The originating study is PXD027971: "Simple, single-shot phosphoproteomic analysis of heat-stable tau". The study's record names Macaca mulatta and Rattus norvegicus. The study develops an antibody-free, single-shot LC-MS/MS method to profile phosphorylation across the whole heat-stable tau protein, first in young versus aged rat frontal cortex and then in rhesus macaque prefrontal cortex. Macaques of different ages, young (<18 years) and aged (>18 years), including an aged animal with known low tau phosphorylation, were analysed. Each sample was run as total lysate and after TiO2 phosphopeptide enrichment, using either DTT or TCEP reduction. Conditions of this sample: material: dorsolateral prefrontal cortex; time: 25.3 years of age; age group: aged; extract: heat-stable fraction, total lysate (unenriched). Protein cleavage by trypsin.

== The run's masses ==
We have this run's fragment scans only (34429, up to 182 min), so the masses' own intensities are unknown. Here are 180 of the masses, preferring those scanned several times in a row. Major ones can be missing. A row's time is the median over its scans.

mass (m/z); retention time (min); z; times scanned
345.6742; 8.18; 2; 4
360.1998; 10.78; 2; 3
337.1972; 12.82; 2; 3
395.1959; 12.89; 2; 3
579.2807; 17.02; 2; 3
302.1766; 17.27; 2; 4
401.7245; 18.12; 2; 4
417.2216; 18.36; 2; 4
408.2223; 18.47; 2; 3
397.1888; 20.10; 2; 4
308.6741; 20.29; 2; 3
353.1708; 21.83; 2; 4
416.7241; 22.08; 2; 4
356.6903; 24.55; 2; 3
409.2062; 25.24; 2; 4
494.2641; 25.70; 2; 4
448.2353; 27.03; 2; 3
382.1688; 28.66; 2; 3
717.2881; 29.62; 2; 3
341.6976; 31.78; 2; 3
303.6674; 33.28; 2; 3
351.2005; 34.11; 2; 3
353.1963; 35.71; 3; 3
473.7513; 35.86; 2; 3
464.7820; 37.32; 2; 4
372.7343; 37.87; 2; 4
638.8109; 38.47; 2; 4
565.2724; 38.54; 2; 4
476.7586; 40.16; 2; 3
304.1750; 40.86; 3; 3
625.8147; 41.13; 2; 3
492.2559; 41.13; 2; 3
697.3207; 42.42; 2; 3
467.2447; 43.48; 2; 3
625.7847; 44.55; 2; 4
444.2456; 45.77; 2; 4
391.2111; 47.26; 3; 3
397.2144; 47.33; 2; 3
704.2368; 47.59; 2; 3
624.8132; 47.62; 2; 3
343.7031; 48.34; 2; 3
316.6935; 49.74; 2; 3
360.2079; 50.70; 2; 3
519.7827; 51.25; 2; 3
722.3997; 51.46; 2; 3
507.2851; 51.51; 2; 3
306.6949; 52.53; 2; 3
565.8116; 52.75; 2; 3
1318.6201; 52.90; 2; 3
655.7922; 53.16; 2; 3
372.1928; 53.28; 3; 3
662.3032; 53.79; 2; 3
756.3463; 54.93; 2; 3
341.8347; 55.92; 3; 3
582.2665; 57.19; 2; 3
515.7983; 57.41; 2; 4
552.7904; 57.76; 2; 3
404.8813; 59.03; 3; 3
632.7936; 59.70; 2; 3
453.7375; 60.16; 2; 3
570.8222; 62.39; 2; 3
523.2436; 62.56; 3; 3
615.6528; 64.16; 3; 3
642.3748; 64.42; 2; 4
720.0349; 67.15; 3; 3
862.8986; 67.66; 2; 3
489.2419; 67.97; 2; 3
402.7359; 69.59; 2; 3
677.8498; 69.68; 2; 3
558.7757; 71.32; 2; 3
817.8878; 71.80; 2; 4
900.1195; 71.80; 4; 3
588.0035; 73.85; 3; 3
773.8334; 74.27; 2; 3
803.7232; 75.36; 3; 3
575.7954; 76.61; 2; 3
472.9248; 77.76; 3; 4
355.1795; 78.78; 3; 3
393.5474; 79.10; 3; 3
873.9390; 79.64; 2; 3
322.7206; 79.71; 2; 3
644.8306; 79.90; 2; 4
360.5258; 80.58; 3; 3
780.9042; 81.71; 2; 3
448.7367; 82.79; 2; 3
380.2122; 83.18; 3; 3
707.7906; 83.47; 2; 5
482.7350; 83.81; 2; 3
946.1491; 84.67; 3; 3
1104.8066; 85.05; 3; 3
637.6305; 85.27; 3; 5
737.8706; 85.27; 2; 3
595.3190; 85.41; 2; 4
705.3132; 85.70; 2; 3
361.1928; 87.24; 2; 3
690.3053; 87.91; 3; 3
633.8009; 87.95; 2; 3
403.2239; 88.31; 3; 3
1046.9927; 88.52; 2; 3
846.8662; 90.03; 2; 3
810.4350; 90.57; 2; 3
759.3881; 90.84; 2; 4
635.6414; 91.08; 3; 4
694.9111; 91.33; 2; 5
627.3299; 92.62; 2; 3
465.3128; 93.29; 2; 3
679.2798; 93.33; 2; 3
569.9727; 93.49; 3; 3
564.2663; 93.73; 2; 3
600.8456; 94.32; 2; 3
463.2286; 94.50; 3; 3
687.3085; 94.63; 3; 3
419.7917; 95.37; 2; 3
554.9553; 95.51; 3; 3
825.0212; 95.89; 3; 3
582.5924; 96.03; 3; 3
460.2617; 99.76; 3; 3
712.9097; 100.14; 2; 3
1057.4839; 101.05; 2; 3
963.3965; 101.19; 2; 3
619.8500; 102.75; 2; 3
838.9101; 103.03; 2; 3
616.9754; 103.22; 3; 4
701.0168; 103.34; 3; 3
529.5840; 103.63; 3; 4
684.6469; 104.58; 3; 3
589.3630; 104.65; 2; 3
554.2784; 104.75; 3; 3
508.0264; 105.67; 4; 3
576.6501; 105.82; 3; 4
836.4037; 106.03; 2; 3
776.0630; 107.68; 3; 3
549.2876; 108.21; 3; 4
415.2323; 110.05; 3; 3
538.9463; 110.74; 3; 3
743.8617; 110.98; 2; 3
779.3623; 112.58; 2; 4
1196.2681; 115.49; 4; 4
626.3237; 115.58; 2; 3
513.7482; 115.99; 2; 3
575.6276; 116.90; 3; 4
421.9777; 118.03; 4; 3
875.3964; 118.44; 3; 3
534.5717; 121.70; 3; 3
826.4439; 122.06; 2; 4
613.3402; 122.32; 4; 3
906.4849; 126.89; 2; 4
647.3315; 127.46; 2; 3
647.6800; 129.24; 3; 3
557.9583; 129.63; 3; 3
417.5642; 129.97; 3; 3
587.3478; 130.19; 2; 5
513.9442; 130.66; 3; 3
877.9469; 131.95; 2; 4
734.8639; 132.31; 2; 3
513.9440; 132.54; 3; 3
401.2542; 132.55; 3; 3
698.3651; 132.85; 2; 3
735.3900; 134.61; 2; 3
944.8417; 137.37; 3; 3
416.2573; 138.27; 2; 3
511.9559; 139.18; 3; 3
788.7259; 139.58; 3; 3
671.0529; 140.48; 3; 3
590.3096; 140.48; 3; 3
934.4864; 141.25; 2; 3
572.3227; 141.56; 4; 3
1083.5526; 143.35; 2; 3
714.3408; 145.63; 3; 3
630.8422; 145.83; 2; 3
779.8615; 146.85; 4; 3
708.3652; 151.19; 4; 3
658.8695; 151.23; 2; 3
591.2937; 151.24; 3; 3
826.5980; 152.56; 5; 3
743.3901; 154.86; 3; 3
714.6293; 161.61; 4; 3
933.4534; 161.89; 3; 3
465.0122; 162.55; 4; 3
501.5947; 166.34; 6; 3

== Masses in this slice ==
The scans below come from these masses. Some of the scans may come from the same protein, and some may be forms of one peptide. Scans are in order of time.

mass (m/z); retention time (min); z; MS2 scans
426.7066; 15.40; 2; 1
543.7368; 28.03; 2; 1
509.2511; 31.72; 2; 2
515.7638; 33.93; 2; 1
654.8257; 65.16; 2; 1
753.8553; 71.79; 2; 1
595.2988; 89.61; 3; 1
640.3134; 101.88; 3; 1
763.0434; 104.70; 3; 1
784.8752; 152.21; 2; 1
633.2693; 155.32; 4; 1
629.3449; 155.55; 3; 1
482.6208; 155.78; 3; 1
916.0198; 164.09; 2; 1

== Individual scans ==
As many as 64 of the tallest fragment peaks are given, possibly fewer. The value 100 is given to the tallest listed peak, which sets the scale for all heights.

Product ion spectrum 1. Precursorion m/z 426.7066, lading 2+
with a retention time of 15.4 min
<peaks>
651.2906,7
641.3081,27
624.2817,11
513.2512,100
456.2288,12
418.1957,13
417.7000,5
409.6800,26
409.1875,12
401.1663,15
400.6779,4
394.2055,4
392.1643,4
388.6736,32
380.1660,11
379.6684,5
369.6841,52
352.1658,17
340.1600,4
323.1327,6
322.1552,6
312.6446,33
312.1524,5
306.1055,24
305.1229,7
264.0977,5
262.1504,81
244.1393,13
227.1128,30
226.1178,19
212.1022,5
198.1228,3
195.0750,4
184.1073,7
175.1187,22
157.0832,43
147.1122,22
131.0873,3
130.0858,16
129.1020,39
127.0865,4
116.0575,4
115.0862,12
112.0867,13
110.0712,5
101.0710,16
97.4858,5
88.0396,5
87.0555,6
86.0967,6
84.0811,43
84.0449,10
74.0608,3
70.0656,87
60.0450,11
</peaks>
Explained peaks:
* 175.1187 = y1 +R
* 262.1504 = y2 +S
* 456.2288 = y4 +GH
* 513.2512 = y5 +G
* 641.3081 = y6 +Q
* 369.6841 = y7 2+ +P
* 212.1022 = b2 +NP
* 340.1600 = b3 +Q
* 244.1393 = y2-H2O
* 624.2817 = y6-NH3
* 312.1524 = y6-H2O 2+
* 312.6446 = y6-NH3 2+
* 195.0750 = b2-NH3
* 323.1327 = b3-NH3
* 87.0555 = a1
* 184.1073 = a2
* 417.7000 = precursor-H2O 2+
* 418.1957 = precursor-NH3 2+
* 198.1228 = int PQ-CO
* 226.1178 = int PQ
* 380.1660 = int QGGH
* 60.0450 = immonium S
* 70.0656 = immonium P
* 84.0449 = immonium Q-NH3
* 101.0710 = immonium Q
* 110.0712 = immonium H
* 112.0867 = immonium R-NH3
Suggested sequence: NPQGGHSR (firm, 99%)
Protein: AP2-associated protein kinase 1 (EGK_05406, A0A8J8YR89)

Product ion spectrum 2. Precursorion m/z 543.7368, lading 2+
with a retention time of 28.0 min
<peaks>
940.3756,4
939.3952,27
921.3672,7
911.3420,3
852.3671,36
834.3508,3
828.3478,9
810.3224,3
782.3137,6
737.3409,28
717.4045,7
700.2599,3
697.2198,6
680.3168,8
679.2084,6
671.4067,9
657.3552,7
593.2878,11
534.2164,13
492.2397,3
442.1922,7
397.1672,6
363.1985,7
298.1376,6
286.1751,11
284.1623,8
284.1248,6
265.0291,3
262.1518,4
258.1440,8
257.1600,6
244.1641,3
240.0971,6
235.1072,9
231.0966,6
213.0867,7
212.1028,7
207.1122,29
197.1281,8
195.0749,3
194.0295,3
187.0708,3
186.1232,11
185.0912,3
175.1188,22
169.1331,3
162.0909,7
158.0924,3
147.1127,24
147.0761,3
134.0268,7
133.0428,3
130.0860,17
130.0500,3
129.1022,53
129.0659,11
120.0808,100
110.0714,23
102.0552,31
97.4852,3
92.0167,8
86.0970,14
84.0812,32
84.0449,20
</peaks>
Explained peaks:
* 175.1188 = y1 +R
* 262.1518 = y2 +S
* 363.1985 = y3 +T
* 492.2397 = y4 +E
* 593.2878 = y5 +T
* 680.3168 = y6 +S
* 737.3409 = y7 +G
* 852.3671 = y8 +D
* 939.3952 = y9 +S
* 235.1072 = b2 +FS
* 158.0924 = y1-NH3
* 834.3508 = y8-H2O
* 207.1122 = a2
* 84.0449 = immonium E-H2O
* 102.0552 = immonium E
* 120.0808 = immonium F
Suggested sequence: FSDGSTETSR (firm, 99%)
Protein: Capping protein inhibiting regulator of actin dynamics (CRACD, A0A1D5R6L4)

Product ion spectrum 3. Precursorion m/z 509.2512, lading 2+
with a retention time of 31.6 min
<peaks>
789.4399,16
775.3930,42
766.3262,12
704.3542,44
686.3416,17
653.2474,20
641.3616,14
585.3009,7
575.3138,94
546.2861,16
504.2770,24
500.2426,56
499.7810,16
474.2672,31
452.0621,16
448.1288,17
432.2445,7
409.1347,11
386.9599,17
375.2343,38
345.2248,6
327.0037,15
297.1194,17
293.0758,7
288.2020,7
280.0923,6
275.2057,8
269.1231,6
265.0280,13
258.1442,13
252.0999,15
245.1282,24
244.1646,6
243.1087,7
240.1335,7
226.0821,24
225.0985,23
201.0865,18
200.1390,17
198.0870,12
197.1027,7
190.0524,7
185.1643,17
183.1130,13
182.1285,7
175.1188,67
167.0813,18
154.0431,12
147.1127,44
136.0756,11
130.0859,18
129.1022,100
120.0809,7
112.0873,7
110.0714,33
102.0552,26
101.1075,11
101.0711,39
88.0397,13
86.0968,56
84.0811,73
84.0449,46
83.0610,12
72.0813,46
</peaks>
Explained peaks:
* 175.1188 = y1 +R
* 288.2020 = y2 +I
* 375.2343 = y3 +S
* 504.2770 = y4 +E
* 575.3138 = y5 +A
* 704.3542 = y6 +E
* 775.3930 = y7 +A
* 243.1087 = b2 +QN
* 686.3416 = y6-H2O
* 225.0985 = b2-H2O
* 226.0821 = b2-NH3
* 297.1194 = b3-NH3
* 101.0711 = a1
* 500.2426 = precursor-H2O 2+
* 84.0449 = immonium E-H2O
* 86.0968 = immonium L/I
* 102.0552 = immonium E
* 112.0873 = immonium R-NH3
Suggested sequence: QNAEAESIR (firm, 99%)
Protein: Capping protein inhibiting regulator of actin dynamics (CRACD, A0A1D5R6L4)

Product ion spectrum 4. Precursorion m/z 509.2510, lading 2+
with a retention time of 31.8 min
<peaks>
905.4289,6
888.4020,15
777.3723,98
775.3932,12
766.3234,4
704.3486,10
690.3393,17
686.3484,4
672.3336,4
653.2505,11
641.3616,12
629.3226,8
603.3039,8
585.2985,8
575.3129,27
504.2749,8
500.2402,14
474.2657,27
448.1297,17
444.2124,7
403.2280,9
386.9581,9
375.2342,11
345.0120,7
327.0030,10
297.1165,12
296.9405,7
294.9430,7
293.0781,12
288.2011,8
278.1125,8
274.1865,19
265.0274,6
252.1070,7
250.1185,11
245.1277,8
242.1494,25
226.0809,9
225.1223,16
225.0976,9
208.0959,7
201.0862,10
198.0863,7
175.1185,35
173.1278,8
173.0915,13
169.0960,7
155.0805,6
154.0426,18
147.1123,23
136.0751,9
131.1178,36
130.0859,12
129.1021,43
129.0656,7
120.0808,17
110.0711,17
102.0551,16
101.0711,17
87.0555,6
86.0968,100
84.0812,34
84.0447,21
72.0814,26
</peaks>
Same precursor as scan 3 and at about the same time. The peaks in common include that scan's y1, y2, y3, y4, y5, y6 and y7.
Explained peaks:
* 175.1185 = y1 +R
* 288.2011 = y2 +I
* 375.2342 = y3 +S
* 504.2749 = y4 +E
* 575.3129 = y5 +A
* 704.3486 = y6 +E
* 775.3932 = y7 +A
* 686.3484 = y6-H2O
* 225.0976 = b2-H2O
* 226.0809 = b2-NH3
* 297.1165 = b3-NH3
* 101.0711 = a1
* 500.2402 = precursor-H2O 2+
* 84.0447 = immonium E-H2O
* 86.0968 = immonium L/I
* 87.0555 = immonium N
* 102.0551 = immonium E
Suggested sequence: QNAEAESIR (firm, 99%)
Protein: Capping protein inhibiting regulator of actin dynamics (CRACD, A0A1D5R6L4)

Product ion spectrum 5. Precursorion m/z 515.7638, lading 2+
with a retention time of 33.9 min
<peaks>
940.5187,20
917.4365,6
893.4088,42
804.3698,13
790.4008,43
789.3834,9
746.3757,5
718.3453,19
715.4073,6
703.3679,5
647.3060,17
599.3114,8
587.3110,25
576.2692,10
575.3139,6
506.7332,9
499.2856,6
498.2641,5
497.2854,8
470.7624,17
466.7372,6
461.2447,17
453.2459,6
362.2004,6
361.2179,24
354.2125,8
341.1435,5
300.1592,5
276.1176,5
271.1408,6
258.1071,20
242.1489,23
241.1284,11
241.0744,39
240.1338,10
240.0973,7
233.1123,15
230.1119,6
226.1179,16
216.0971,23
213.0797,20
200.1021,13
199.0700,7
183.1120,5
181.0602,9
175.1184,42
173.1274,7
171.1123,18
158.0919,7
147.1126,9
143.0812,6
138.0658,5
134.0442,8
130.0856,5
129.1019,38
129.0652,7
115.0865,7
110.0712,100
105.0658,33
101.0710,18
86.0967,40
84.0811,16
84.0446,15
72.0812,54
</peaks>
Explained peaks:
* 175.1184 = y1 +R
* 461.2447 = y5
* 576.2692 = y6 +D
* 647.3060 = y7 +A
* 718.3453 = y8 +A
* 789.3834 = y9 +A
* 917.4365 = y11 +GA
* 171.1123 = b2 +LG
* 242.1489 = b3 +A
* 158.0919 = y1-NH3
* 200.1021 = int GAA
* 216.0971 = int GTG
* 230.1119 = int AGT
* 258.1071 = int AAD
* 271.1408 = int GAAA
* 86.0967 = immonium L/I
Suggested sequence: LGAAAADAGTGR (good, 90%)
Protein: non-specific serine/threonine protein kinase (WNK1, I0FUC0)

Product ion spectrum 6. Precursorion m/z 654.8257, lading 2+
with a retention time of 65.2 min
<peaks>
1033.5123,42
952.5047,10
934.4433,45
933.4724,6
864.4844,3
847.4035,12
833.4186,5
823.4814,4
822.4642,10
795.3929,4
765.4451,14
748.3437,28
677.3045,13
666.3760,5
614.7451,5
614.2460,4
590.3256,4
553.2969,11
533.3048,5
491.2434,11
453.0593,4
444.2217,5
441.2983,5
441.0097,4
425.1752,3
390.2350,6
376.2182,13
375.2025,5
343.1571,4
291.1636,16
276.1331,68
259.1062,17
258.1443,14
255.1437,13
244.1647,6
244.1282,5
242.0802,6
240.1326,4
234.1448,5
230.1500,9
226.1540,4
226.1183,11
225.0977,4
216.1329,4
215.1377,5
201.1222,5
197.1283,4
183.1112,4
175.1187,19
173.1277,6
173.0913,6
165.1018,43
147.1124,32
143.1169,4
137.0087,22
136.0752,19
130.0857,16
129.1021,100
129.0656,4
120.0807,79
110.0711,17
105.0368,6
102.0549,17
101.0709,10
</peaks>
Explained peaks:
* 147.1124 = y1 +K
* 376.2182 = y3 +TQ
* 491.2434 = y4 +D
* 677.3045 = y6 +AD
* 748.3437 = y7 +A
* 934.4433 = y9 +SV
* 1033.5123 = y10 +V
* 276.1331 = b2 +FQ
* 375.2025 = b3 +V
* 129.1021 = y1-H2O
* 130.0857 = y1-NH3
* 258.1443 = y2-NH3
* 259.1062 = b2-NH3
* 444.2217 = b4-H2O
* 101.0709 = immonium Q
* 120.0807 = immonium F
Suggested sequence: FQVSVAADDTQK (firm, 99%)
Protein: non-specific serine/threonine protein kinase (WNK1, I0FUC0)

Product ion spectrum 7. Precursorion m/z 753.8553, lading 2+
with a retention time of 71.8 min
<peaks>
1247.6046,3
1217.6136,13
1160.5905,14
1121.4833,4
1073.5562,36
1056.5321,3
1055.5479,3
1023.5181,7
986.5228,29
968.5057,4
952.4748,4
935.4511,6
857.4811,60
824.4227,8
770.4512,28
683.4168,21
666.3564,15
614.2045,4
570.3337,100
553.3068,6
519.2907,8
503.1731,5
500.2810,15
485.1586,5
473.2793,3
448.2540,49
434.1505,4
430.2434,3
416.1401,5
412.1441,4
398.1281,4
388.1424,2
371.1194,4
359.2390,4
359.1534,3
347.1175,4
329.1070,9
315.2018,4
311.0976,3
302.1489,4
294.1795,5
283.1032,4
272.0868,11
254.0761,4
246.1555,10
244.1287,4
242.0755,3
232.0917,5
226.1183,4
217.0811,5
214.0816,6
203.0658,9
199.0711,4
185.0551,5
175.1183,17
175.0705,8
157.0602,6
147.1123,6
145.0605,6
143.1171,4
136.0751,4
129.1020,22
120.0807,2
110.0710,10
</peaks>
Explained peaks:
* 175.1183 = y1 +R
* 246.1555 = y2 +A
* 359.2390 = y3 +L
* 473.2793 = y4 +N
* 570.3337 = y5 +P
* 683.4168 = y6 +L
* 770.4512 = y7 +S
* 857.4811 = y8 +S
* 986.5228 = y9 +E
* 1073.5562 = y10 +S
* 1160.5905 = y11 +S
* 1217.6136 = y12 +G
* 203.0658 = b2 +N[Deamidated]S
* 347.1175 = b4 +SG
* 434.1505 = b5 +S
* 553.3068 = y5-NH3
* 968.5057 = y9-H2O
* 1055.5479 = y10-H2O
* 1056.5321 = y10-NH3
* 185.0551 = b2-H2O
* 272.0868 = b3-H2O
* 329.1070 = b4-H2O
* 416.1401 = b5-H2O
* 503.1731 = b6-H2O
* 175.0705 = a2
* 145.0605 = int SG
* 199.0711 = int SE-H2O
* 214.0816 = int SSG-H2O
* 217.0811 = int SE
* 232.0917 = int SSG
Suggested sequence: N[Deamidated]SSGSSESSLPNLAR (firm, 98%)
Protein: AP2-associated protein kinase 1 (EGK_05406, A0A8J8YR89)

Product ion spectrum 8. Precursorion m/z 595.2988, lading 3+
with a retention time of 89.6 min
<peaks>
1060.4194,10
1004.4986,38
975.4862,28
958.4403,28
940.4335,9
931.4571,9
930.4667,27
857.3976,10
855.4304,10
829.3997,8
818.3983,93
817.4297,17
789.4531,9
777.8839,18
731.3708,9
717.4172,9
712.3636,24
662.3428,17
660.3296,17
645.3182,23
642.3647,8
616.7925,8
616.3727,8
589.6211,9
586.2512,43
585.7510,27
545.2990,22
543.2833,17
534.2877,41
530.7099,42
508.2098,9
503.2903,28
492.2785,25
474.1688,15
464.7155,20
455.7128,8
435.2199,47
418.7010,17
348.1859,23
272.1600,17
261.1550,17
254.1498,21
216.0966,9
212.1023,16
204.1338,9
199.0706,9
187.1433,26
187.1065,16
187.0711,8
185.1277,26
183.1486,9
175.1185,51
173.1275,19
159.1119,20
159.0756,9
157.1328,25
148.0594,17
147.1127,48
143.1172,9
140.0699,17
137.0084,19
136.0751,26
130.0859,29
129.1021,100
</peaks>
Explained peaks:
* 147.1127 = y1 +K
* 204.1338 = y2 +G
* 261.1550 = y3 +G
* 348.1859 = y4 +S
* 435.2199 = y5 +S
* 534.2877 = y6 +V
* 662.3428 = y7 +Q
* 712.3636 = y13 2+
* 777.8839 = y14 2+ +M
* 975.4862 = b8
* 129.1021 = y1-H2O
* 130.0859 = y1-NH3
* 187.1065 = y2-NH3
* 645.3182 = y7-NH3
* 212.1023 = b2-H2O
* 857.3976 = b7-NH3
* 958.4403 = b8-NH3
* 616.7925 = b10-H2O 2+
* 589.6211 = precursor-NH3 3+
* 136.0751 = immonium Y
Suggested sequence: QTMPRPYTFQVSSGGK (firm, 99%)
Protein: Capping protein inhibiting regulator of actin dynamics (CRACD, A0A1D5R6L4)

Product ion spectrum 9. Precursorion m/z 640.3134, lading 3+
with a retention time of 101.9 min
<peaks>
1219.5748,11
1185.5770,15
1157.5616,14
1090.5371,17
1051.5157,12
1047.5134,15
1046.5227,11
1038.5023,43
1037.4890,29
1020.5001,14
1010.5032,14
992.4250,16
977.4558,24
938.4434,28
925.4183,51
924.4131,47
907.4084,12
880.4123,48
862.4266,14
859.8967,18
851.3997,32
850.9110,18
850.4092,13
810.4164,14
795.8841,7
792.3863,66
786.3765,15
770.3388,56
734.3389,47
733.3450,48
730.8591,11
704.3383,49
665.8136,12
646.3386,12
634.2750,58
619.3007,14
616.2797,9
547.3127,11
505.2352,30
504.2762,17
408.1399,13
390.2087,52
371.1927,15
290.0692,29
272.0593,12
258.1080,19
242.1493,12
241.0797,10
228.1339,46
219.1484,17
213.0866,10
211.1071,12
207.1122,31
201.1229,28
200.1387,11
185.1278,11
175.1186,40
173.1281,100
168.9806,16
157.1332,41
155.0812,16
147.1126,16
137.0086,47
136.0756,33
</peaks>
Explained peaks:
* 175.1186 = y1 +R
* 504.2762 = y4 +ESL
* 619.3007 = y5 +D
* 734.3389 = y6 +D
* 862.4266 = y7 +K
* 977.4558 = y8 +D
* 1090.5371 = y9 +L
* 1219.5748 = y10 +E
* 730.8591 = y12 2+ +IQ
* 859.8967 = y14 2+ +Q[Deamidated]E
* 201.1229 = b2 +SI
* 1185.5770 = b10
* 665.8136 = y11-NH3 2+
* 786.3765 = y13-H2O 2+
* 850.9110 = y14-H2O 2+
* 851.3997 = y14-NH3 2+
* 173.1281 = a2
* 371.1927 = int EIQ
Suggested sequence: SIQ[Deamidated]EIQELDKDDESLR (tentative, 60%); else SIQEIQ[Deamidated]ELDKDDESLR (speculative, 30%)
Same sequence; the site is what is uncertain.
Protein: Rho GDP-dissociation inhibitor 1 (Arhgdia, Q5XI73, Rattus norvegicus)

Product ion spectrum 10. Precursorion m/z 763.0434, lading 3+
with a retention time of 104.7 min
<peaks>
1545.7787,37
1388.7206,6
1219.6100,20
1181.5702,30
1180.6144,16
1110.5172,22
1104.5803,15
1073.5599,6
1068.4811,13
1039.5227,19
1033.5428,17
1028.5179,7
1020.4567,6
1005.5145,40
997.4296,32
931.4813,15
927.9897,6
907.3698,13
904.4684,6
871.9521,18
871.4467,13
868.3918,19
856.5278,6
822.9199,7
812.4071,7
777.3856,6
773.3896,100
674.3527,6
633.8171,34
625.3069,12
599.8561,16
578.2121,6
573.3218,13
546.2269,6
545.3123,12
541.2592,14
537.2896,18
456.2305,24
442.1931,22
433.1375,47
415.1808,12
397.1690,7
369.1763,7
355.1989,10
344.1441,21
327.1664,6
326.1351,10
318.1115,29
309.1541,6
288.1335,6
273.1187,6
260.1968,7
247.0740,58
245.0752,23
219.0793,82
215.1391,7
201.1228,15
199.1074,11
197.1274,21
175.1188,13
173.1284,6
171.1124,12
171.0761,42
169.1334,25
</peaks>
Explained peaks:
* 260.1968 = y2 +LK
* 904.4684 = y8
* 1005.5145 = y9 +T
* 1104.5803 = y10 +V
* 1219.6100 = y11 +D
* 1545.7787 = y14 +PTQ
* 773.3896 = y14 2+
* 822.9199 = y15 2+ +V
* 871.4467 = y16 2+ +P
* 927.9897 = y17 2+ +L
* 247.0740 = b2 +DM
* 318.1115 = b3 +A
* 433.1375 = b4 +D
* 546.2269 = b5 +L
* 219.0793 = a2
* 169.1334 = int PV-CO
* 171.1124 = int PT-CO
* 173.1284 = int VT-CO
* 197.1274 = int PV
* 199.1074 = int PT
* 201.1228 = int VT
* 309.1541 = int PTQ-H2O
* 327.1664 = int PTQ
* 442.1931 = int PTQD
* 541.2592 = int PTQDV
* 871.9521 = y16 2+ 13C
Suggested sequence: DMADLPVPTQDVTSDDKQALK (firm, 99%)
Protein: RALBP1 associated Eps domain containing 2 (REPS2, F7CLI2)

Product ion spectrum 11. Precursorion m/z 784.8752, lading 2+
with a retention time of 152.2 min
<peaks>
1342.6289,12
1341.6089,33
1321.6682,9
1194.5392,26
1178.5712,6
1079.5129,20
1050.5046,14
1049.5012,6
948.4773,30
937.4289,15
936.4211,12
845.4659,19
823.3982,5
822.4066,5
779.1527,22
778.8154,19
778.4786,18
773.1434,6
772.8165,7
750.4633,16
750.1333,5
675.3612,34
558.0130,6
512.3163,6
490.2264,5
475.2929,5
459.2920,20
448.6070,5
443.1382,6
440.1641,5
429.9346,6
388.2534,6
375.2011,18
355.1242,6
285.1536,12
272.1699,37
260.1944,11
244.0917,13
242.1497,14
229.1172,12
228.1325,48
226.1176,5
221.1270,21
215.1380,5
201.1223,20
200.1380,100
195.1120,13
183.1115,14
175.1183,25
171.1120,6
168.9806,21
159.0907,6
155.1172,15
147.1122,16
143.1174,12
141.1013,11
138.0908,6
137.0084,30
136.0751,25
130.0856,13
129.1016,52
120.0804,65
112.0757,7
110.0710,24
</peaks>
Explained peaks:
* 147.1122 = y1 +K
* 260.1944 = y2 +L
* 388.2534 = y3 +Q
* 459.2920 = y4 +A
* 675.3612 = y6 +SE
* 845.4659 = y8 +GI
* 948.4773 = y9 +C
* 1079.5129 = y10 +M
* 1194.5392 = y11 +D
* 1341.6089 = y12 +F
* 228.1325 = b2 +NL
* 375.2011 = b3 +F
* 490.2264 = b4 +D
* 129.1016 = y1-H2O
* 130.0856 = y1-NH3
* 200.1380 = a2
* 143.1174 = int GI-CO
* 171.1120 = int GI
* 183.1115 = int IS-H2O
* 201.1223 = int IS
* 242.1497 = int QL
* 120.0804 = immonium F
Suggested sequence: NLFDMCGISEAQLK (firm, 99%)
Protein: Actin nucleation-promoting factor WASL (WASL, F7BU81)

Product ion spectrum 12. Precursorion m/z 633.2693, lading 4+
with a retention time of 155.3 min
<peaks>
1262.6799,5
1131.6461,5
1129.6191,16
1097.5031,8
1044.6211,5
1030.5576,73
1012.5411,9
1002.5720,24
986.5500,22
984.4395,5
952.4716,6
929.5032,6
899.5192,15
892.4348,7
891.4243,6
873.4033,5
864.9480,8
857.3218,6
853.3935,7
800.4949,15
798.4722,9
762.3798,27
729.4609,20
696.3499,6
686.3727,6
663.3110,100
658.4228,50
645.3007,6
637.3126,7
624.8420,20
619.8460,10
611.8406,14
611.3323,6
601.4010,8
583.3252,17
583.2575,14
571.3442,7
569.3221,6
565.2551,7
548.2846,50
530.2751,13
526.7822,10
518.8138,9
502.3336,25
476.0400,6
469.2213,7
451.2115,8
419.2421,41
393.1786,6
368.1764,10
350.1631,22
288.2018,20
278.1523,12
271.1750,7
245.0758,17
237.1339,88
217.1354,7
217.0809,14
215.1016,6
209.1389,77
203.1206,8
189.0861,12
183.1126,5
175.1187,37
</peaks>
Explained peaks: none
Suggested sequence: no confident match
Part of the spectrum fits: DTPALHMSPFAAGVTLLR [z=3] - y1 175.1187, b2 217.0809, y2 288.2018, y4 502.3336, y5 601.4010, y6 658.4228, y7 729.4609, y8 800.4949, y10 1044.6211, b10 1097.5031, y11 1131.6461

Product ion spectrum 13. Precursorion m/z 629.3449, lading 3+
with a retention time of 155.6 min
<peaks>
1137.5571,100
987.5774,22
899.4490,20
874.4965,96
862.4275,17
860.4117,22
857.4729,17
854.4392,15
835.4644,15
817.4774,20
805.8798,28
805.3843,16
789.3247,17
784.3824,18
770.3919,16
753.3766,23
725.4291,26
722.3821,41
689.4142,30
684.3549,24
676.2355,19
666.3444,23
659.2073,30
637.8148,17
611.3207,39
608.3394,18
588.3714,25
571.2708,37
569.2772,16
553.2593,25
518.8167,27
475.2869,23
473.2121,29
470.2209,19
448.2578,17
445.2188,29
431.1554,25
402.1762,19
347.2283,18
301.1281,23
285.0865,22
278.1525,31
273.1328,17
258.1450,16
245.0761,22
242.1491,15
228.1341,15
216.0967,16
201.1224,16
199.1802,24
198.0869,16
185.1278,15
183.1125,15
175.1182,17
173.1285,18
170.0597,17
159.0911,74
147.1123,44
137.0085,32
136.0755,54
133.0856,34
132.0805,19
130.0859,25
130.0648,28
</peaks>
Explained peaks:
* 147.1123 = y1 +K
* 347.2283 = y3 +SL
* 475.2869 = y4 +Q
* 588.3714 = y5 +L
* 689.4142 = y6 +T
* 817.4774 = y7 +Q
* 874.4965 = y8 +G
* 987.5774 = y9 +L
* 470.2209 = b5
* 571.2708 = b6 +T
* 684.3549 = b7 +L
* 899.4490 = b9 +SQ
* 130.0859 = y1-NH3
* 857.4729 = y8-NH3
* 835.4644 = y16-H2O 2+
* 553.2593 = b6-H2O
* 666.3444 = b7-H2O
* 753.3766 = b8-H2O
* 242.1491 = a3
Suggested sequence: TPAAETLSQLGQTLQSLK (firm, 99%)
Protein: Neuronal pentraxin-1 (NPTX1, F7BPE4)
Probably mixed in: WDEMNILATYHPADKDYGLMK [z=4] - y2 278.1525, b3 431.1554, y4 448.2578, y5 611.3207, b5 676.2355, b6 789.3247, y7 854.4392, y10 1137.5571

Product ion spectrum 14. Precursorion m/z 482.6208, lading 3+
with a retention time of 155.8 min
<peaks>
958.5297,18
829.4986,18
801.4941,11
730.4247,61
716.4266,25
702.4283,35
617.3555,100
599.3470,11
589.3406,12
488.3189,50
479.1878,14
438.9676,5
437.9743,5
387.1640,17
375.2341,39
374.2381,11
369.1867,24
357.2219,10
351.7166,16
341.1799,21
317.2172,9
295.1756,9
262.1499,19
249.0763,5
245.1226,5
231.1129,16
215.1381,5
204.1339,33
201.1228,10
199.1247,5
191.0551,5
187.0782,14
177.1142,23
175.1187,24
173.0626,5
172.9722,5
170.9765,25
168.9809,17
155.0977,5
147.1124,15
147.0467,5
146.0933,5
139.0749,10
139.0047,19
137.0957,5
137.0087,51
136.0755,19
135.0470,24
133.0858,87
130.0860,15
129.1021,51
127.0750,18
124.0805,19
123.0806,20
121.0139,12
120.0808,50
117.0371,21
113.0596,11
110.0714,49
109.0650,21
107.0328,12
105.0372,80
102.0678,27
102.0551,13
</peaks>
Explained peaks:
* 175.1187 = y1 +R
* 262.1499 = y2 +S
* 375.2341 = y3 +L
* 488.3189 = y4 +L
* 617.3555 = y5 +E
* 716.4266 = y6 +V
* 201.1228 = b2 +LS
* 357.2219 = b3 +R
* 730.4247 = b6 +PYL
* 829.4986 = b7 +V
* 958.5297 = b8 +E
* 245.1226 = y2-NH3
* 599.3470 = y5-H2O
* 702.4283 = a6
* 801.4941 = a7
* 102.0551 = immonium E
* 136.0755 = immonium Y
Suggested sequence: LSRPYLVELLSR (firm, 99%)
Protein: Capping protein inhibiting regulator of actin dynamics (CRACD, A0A1D5R6L4)

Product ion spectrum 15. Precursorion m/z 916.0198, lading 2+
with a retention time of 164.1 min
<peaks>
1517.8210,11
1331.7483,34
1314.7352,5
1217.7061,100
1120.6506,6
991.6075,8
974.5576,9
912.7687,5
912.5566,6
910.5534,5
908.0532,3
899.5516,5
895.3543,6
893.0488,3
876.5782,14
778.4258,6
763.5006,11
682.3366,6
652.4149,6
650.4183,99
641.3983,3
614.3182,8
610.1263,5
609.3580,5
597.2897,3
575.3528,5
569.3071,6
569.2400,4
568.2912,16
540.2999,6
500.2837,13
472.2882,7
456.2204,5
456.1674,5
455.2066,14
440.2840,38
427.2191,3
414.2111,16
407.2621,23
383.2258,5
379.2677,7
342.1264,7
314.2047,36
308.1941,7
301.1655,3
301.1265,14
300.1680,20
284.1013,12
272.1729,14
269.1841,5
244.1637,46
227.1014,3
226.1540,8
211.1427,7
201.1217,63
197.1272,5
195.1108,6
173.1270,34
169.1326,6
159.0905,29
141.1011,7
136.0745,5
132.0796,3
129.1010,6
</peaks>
Explained peaks:
* 244.1637 = y2 +PK
* 440.2840 = y4 +PV
* 650.4183 = y6 +PL
* 763.5006 = y7 +I
* 876.5782 = y8 +L
* 991.6075 = y9 +D
* 1120.6506 = y10 +E
* 1217.7061 = y11 +P
* 609.3580 = y11 2+
* 1331.7483 = y12 +N
* 1517.8210 = y13 +W
* 201.1217 = b2 +TV
* 314.2047 = b3 +L
* 500.2837 = b4 +W
* 614.3182 = b5 +N
* 129.1010 = y1-H2O
* 226.1540 = y2-H2O
* 173.1270 = a2
* 472.2882 = a4
* 169.1326 = int PV-CO
* 197.1272 = int PV
* 211.1427 = int IP
* 227.1014 = int PE
* 272.1729 = int LW-CO
* 300.1680 = int LW
* 301.1265 = int WN
* 308.1941 = int PLP
* 342.1264 = int PED
* 407.2621 = int PLPV
* 414.2111 = int LWN
* 455.2066 = int PEDL
* 456.1674 = int NPED
* 568.2912 = int PEDLI
* 159.0905 = immonium W
Suggested sequence: TVLWNPEDLIPLPVPK (firm, 99%)
Protein: Zinc finger CCCH domain-containing protein 4 (ZC3H4, F7GSF2)

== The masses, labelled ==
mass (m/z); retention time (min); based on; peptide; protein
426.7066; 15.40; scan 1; NPQGGHSR; AP2-associated protein kinase 1 (A0A8J8YR89)
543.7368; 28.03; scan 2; FSDGSTETSR; CRACD
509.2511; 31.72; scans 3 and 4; QNAEAESIR; CRACD
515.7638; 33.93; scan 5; LGAAAADAGTGR; WNK1
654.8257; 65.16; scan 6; FQVSVAADDTQK; WNK1
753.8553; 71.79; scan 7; N[Deamidated]SSGSSESSLPNLAR; AP2-associated protein kinase 1 (A0A8J8YR89)
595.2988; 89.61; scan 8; QTMPRPYTFQVSSGGK; CRACD
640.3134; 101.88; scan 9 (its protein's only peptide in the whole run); SIQ[Deamidated]EIQELDKDDESLR (site uncertain); Arhgdia (rests on one peptide)
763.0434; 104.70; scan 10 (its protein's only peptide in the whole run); DMADLPVPTQDVTSDDKQALK; REPS2 (rests on one peptide)
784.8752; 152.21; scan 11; NLFDMCGISEAQLK; WASL
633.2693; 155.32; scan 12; no label; -
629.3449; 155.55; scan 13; TPAAETLSQLGQTLQSLK; NPTX1
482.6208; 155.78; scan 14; LSRPYLVELLSR; CRACD
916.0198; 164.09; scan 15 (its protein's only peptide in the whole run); TVLWNPEDLIPLPVPK; ZC3H4 (rests on one peptide)

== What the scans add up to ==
- Scans 1 and 7: 2 peptides of AP2-associated protein kinase 1 (EGK_05406, A0A8J8YR89). These scans cover residues 929-951 of its 962 residues.
- Scans 2, 3, 4, 8 and 14: 4 peptides of Capping protein inhibiting regulator of actin dynamics (CRACD, A0A1D5R6L4). These scans cover residues 538-553, 735-753 and 987-998 of its 1240 residues.
- Scans 5 and 6: 2 peptides of non-specific serine/threonine protein kinase (WNK1, I0FUC0). These scans cover residues 39-50 and 1616-1627 of its 2138 residues.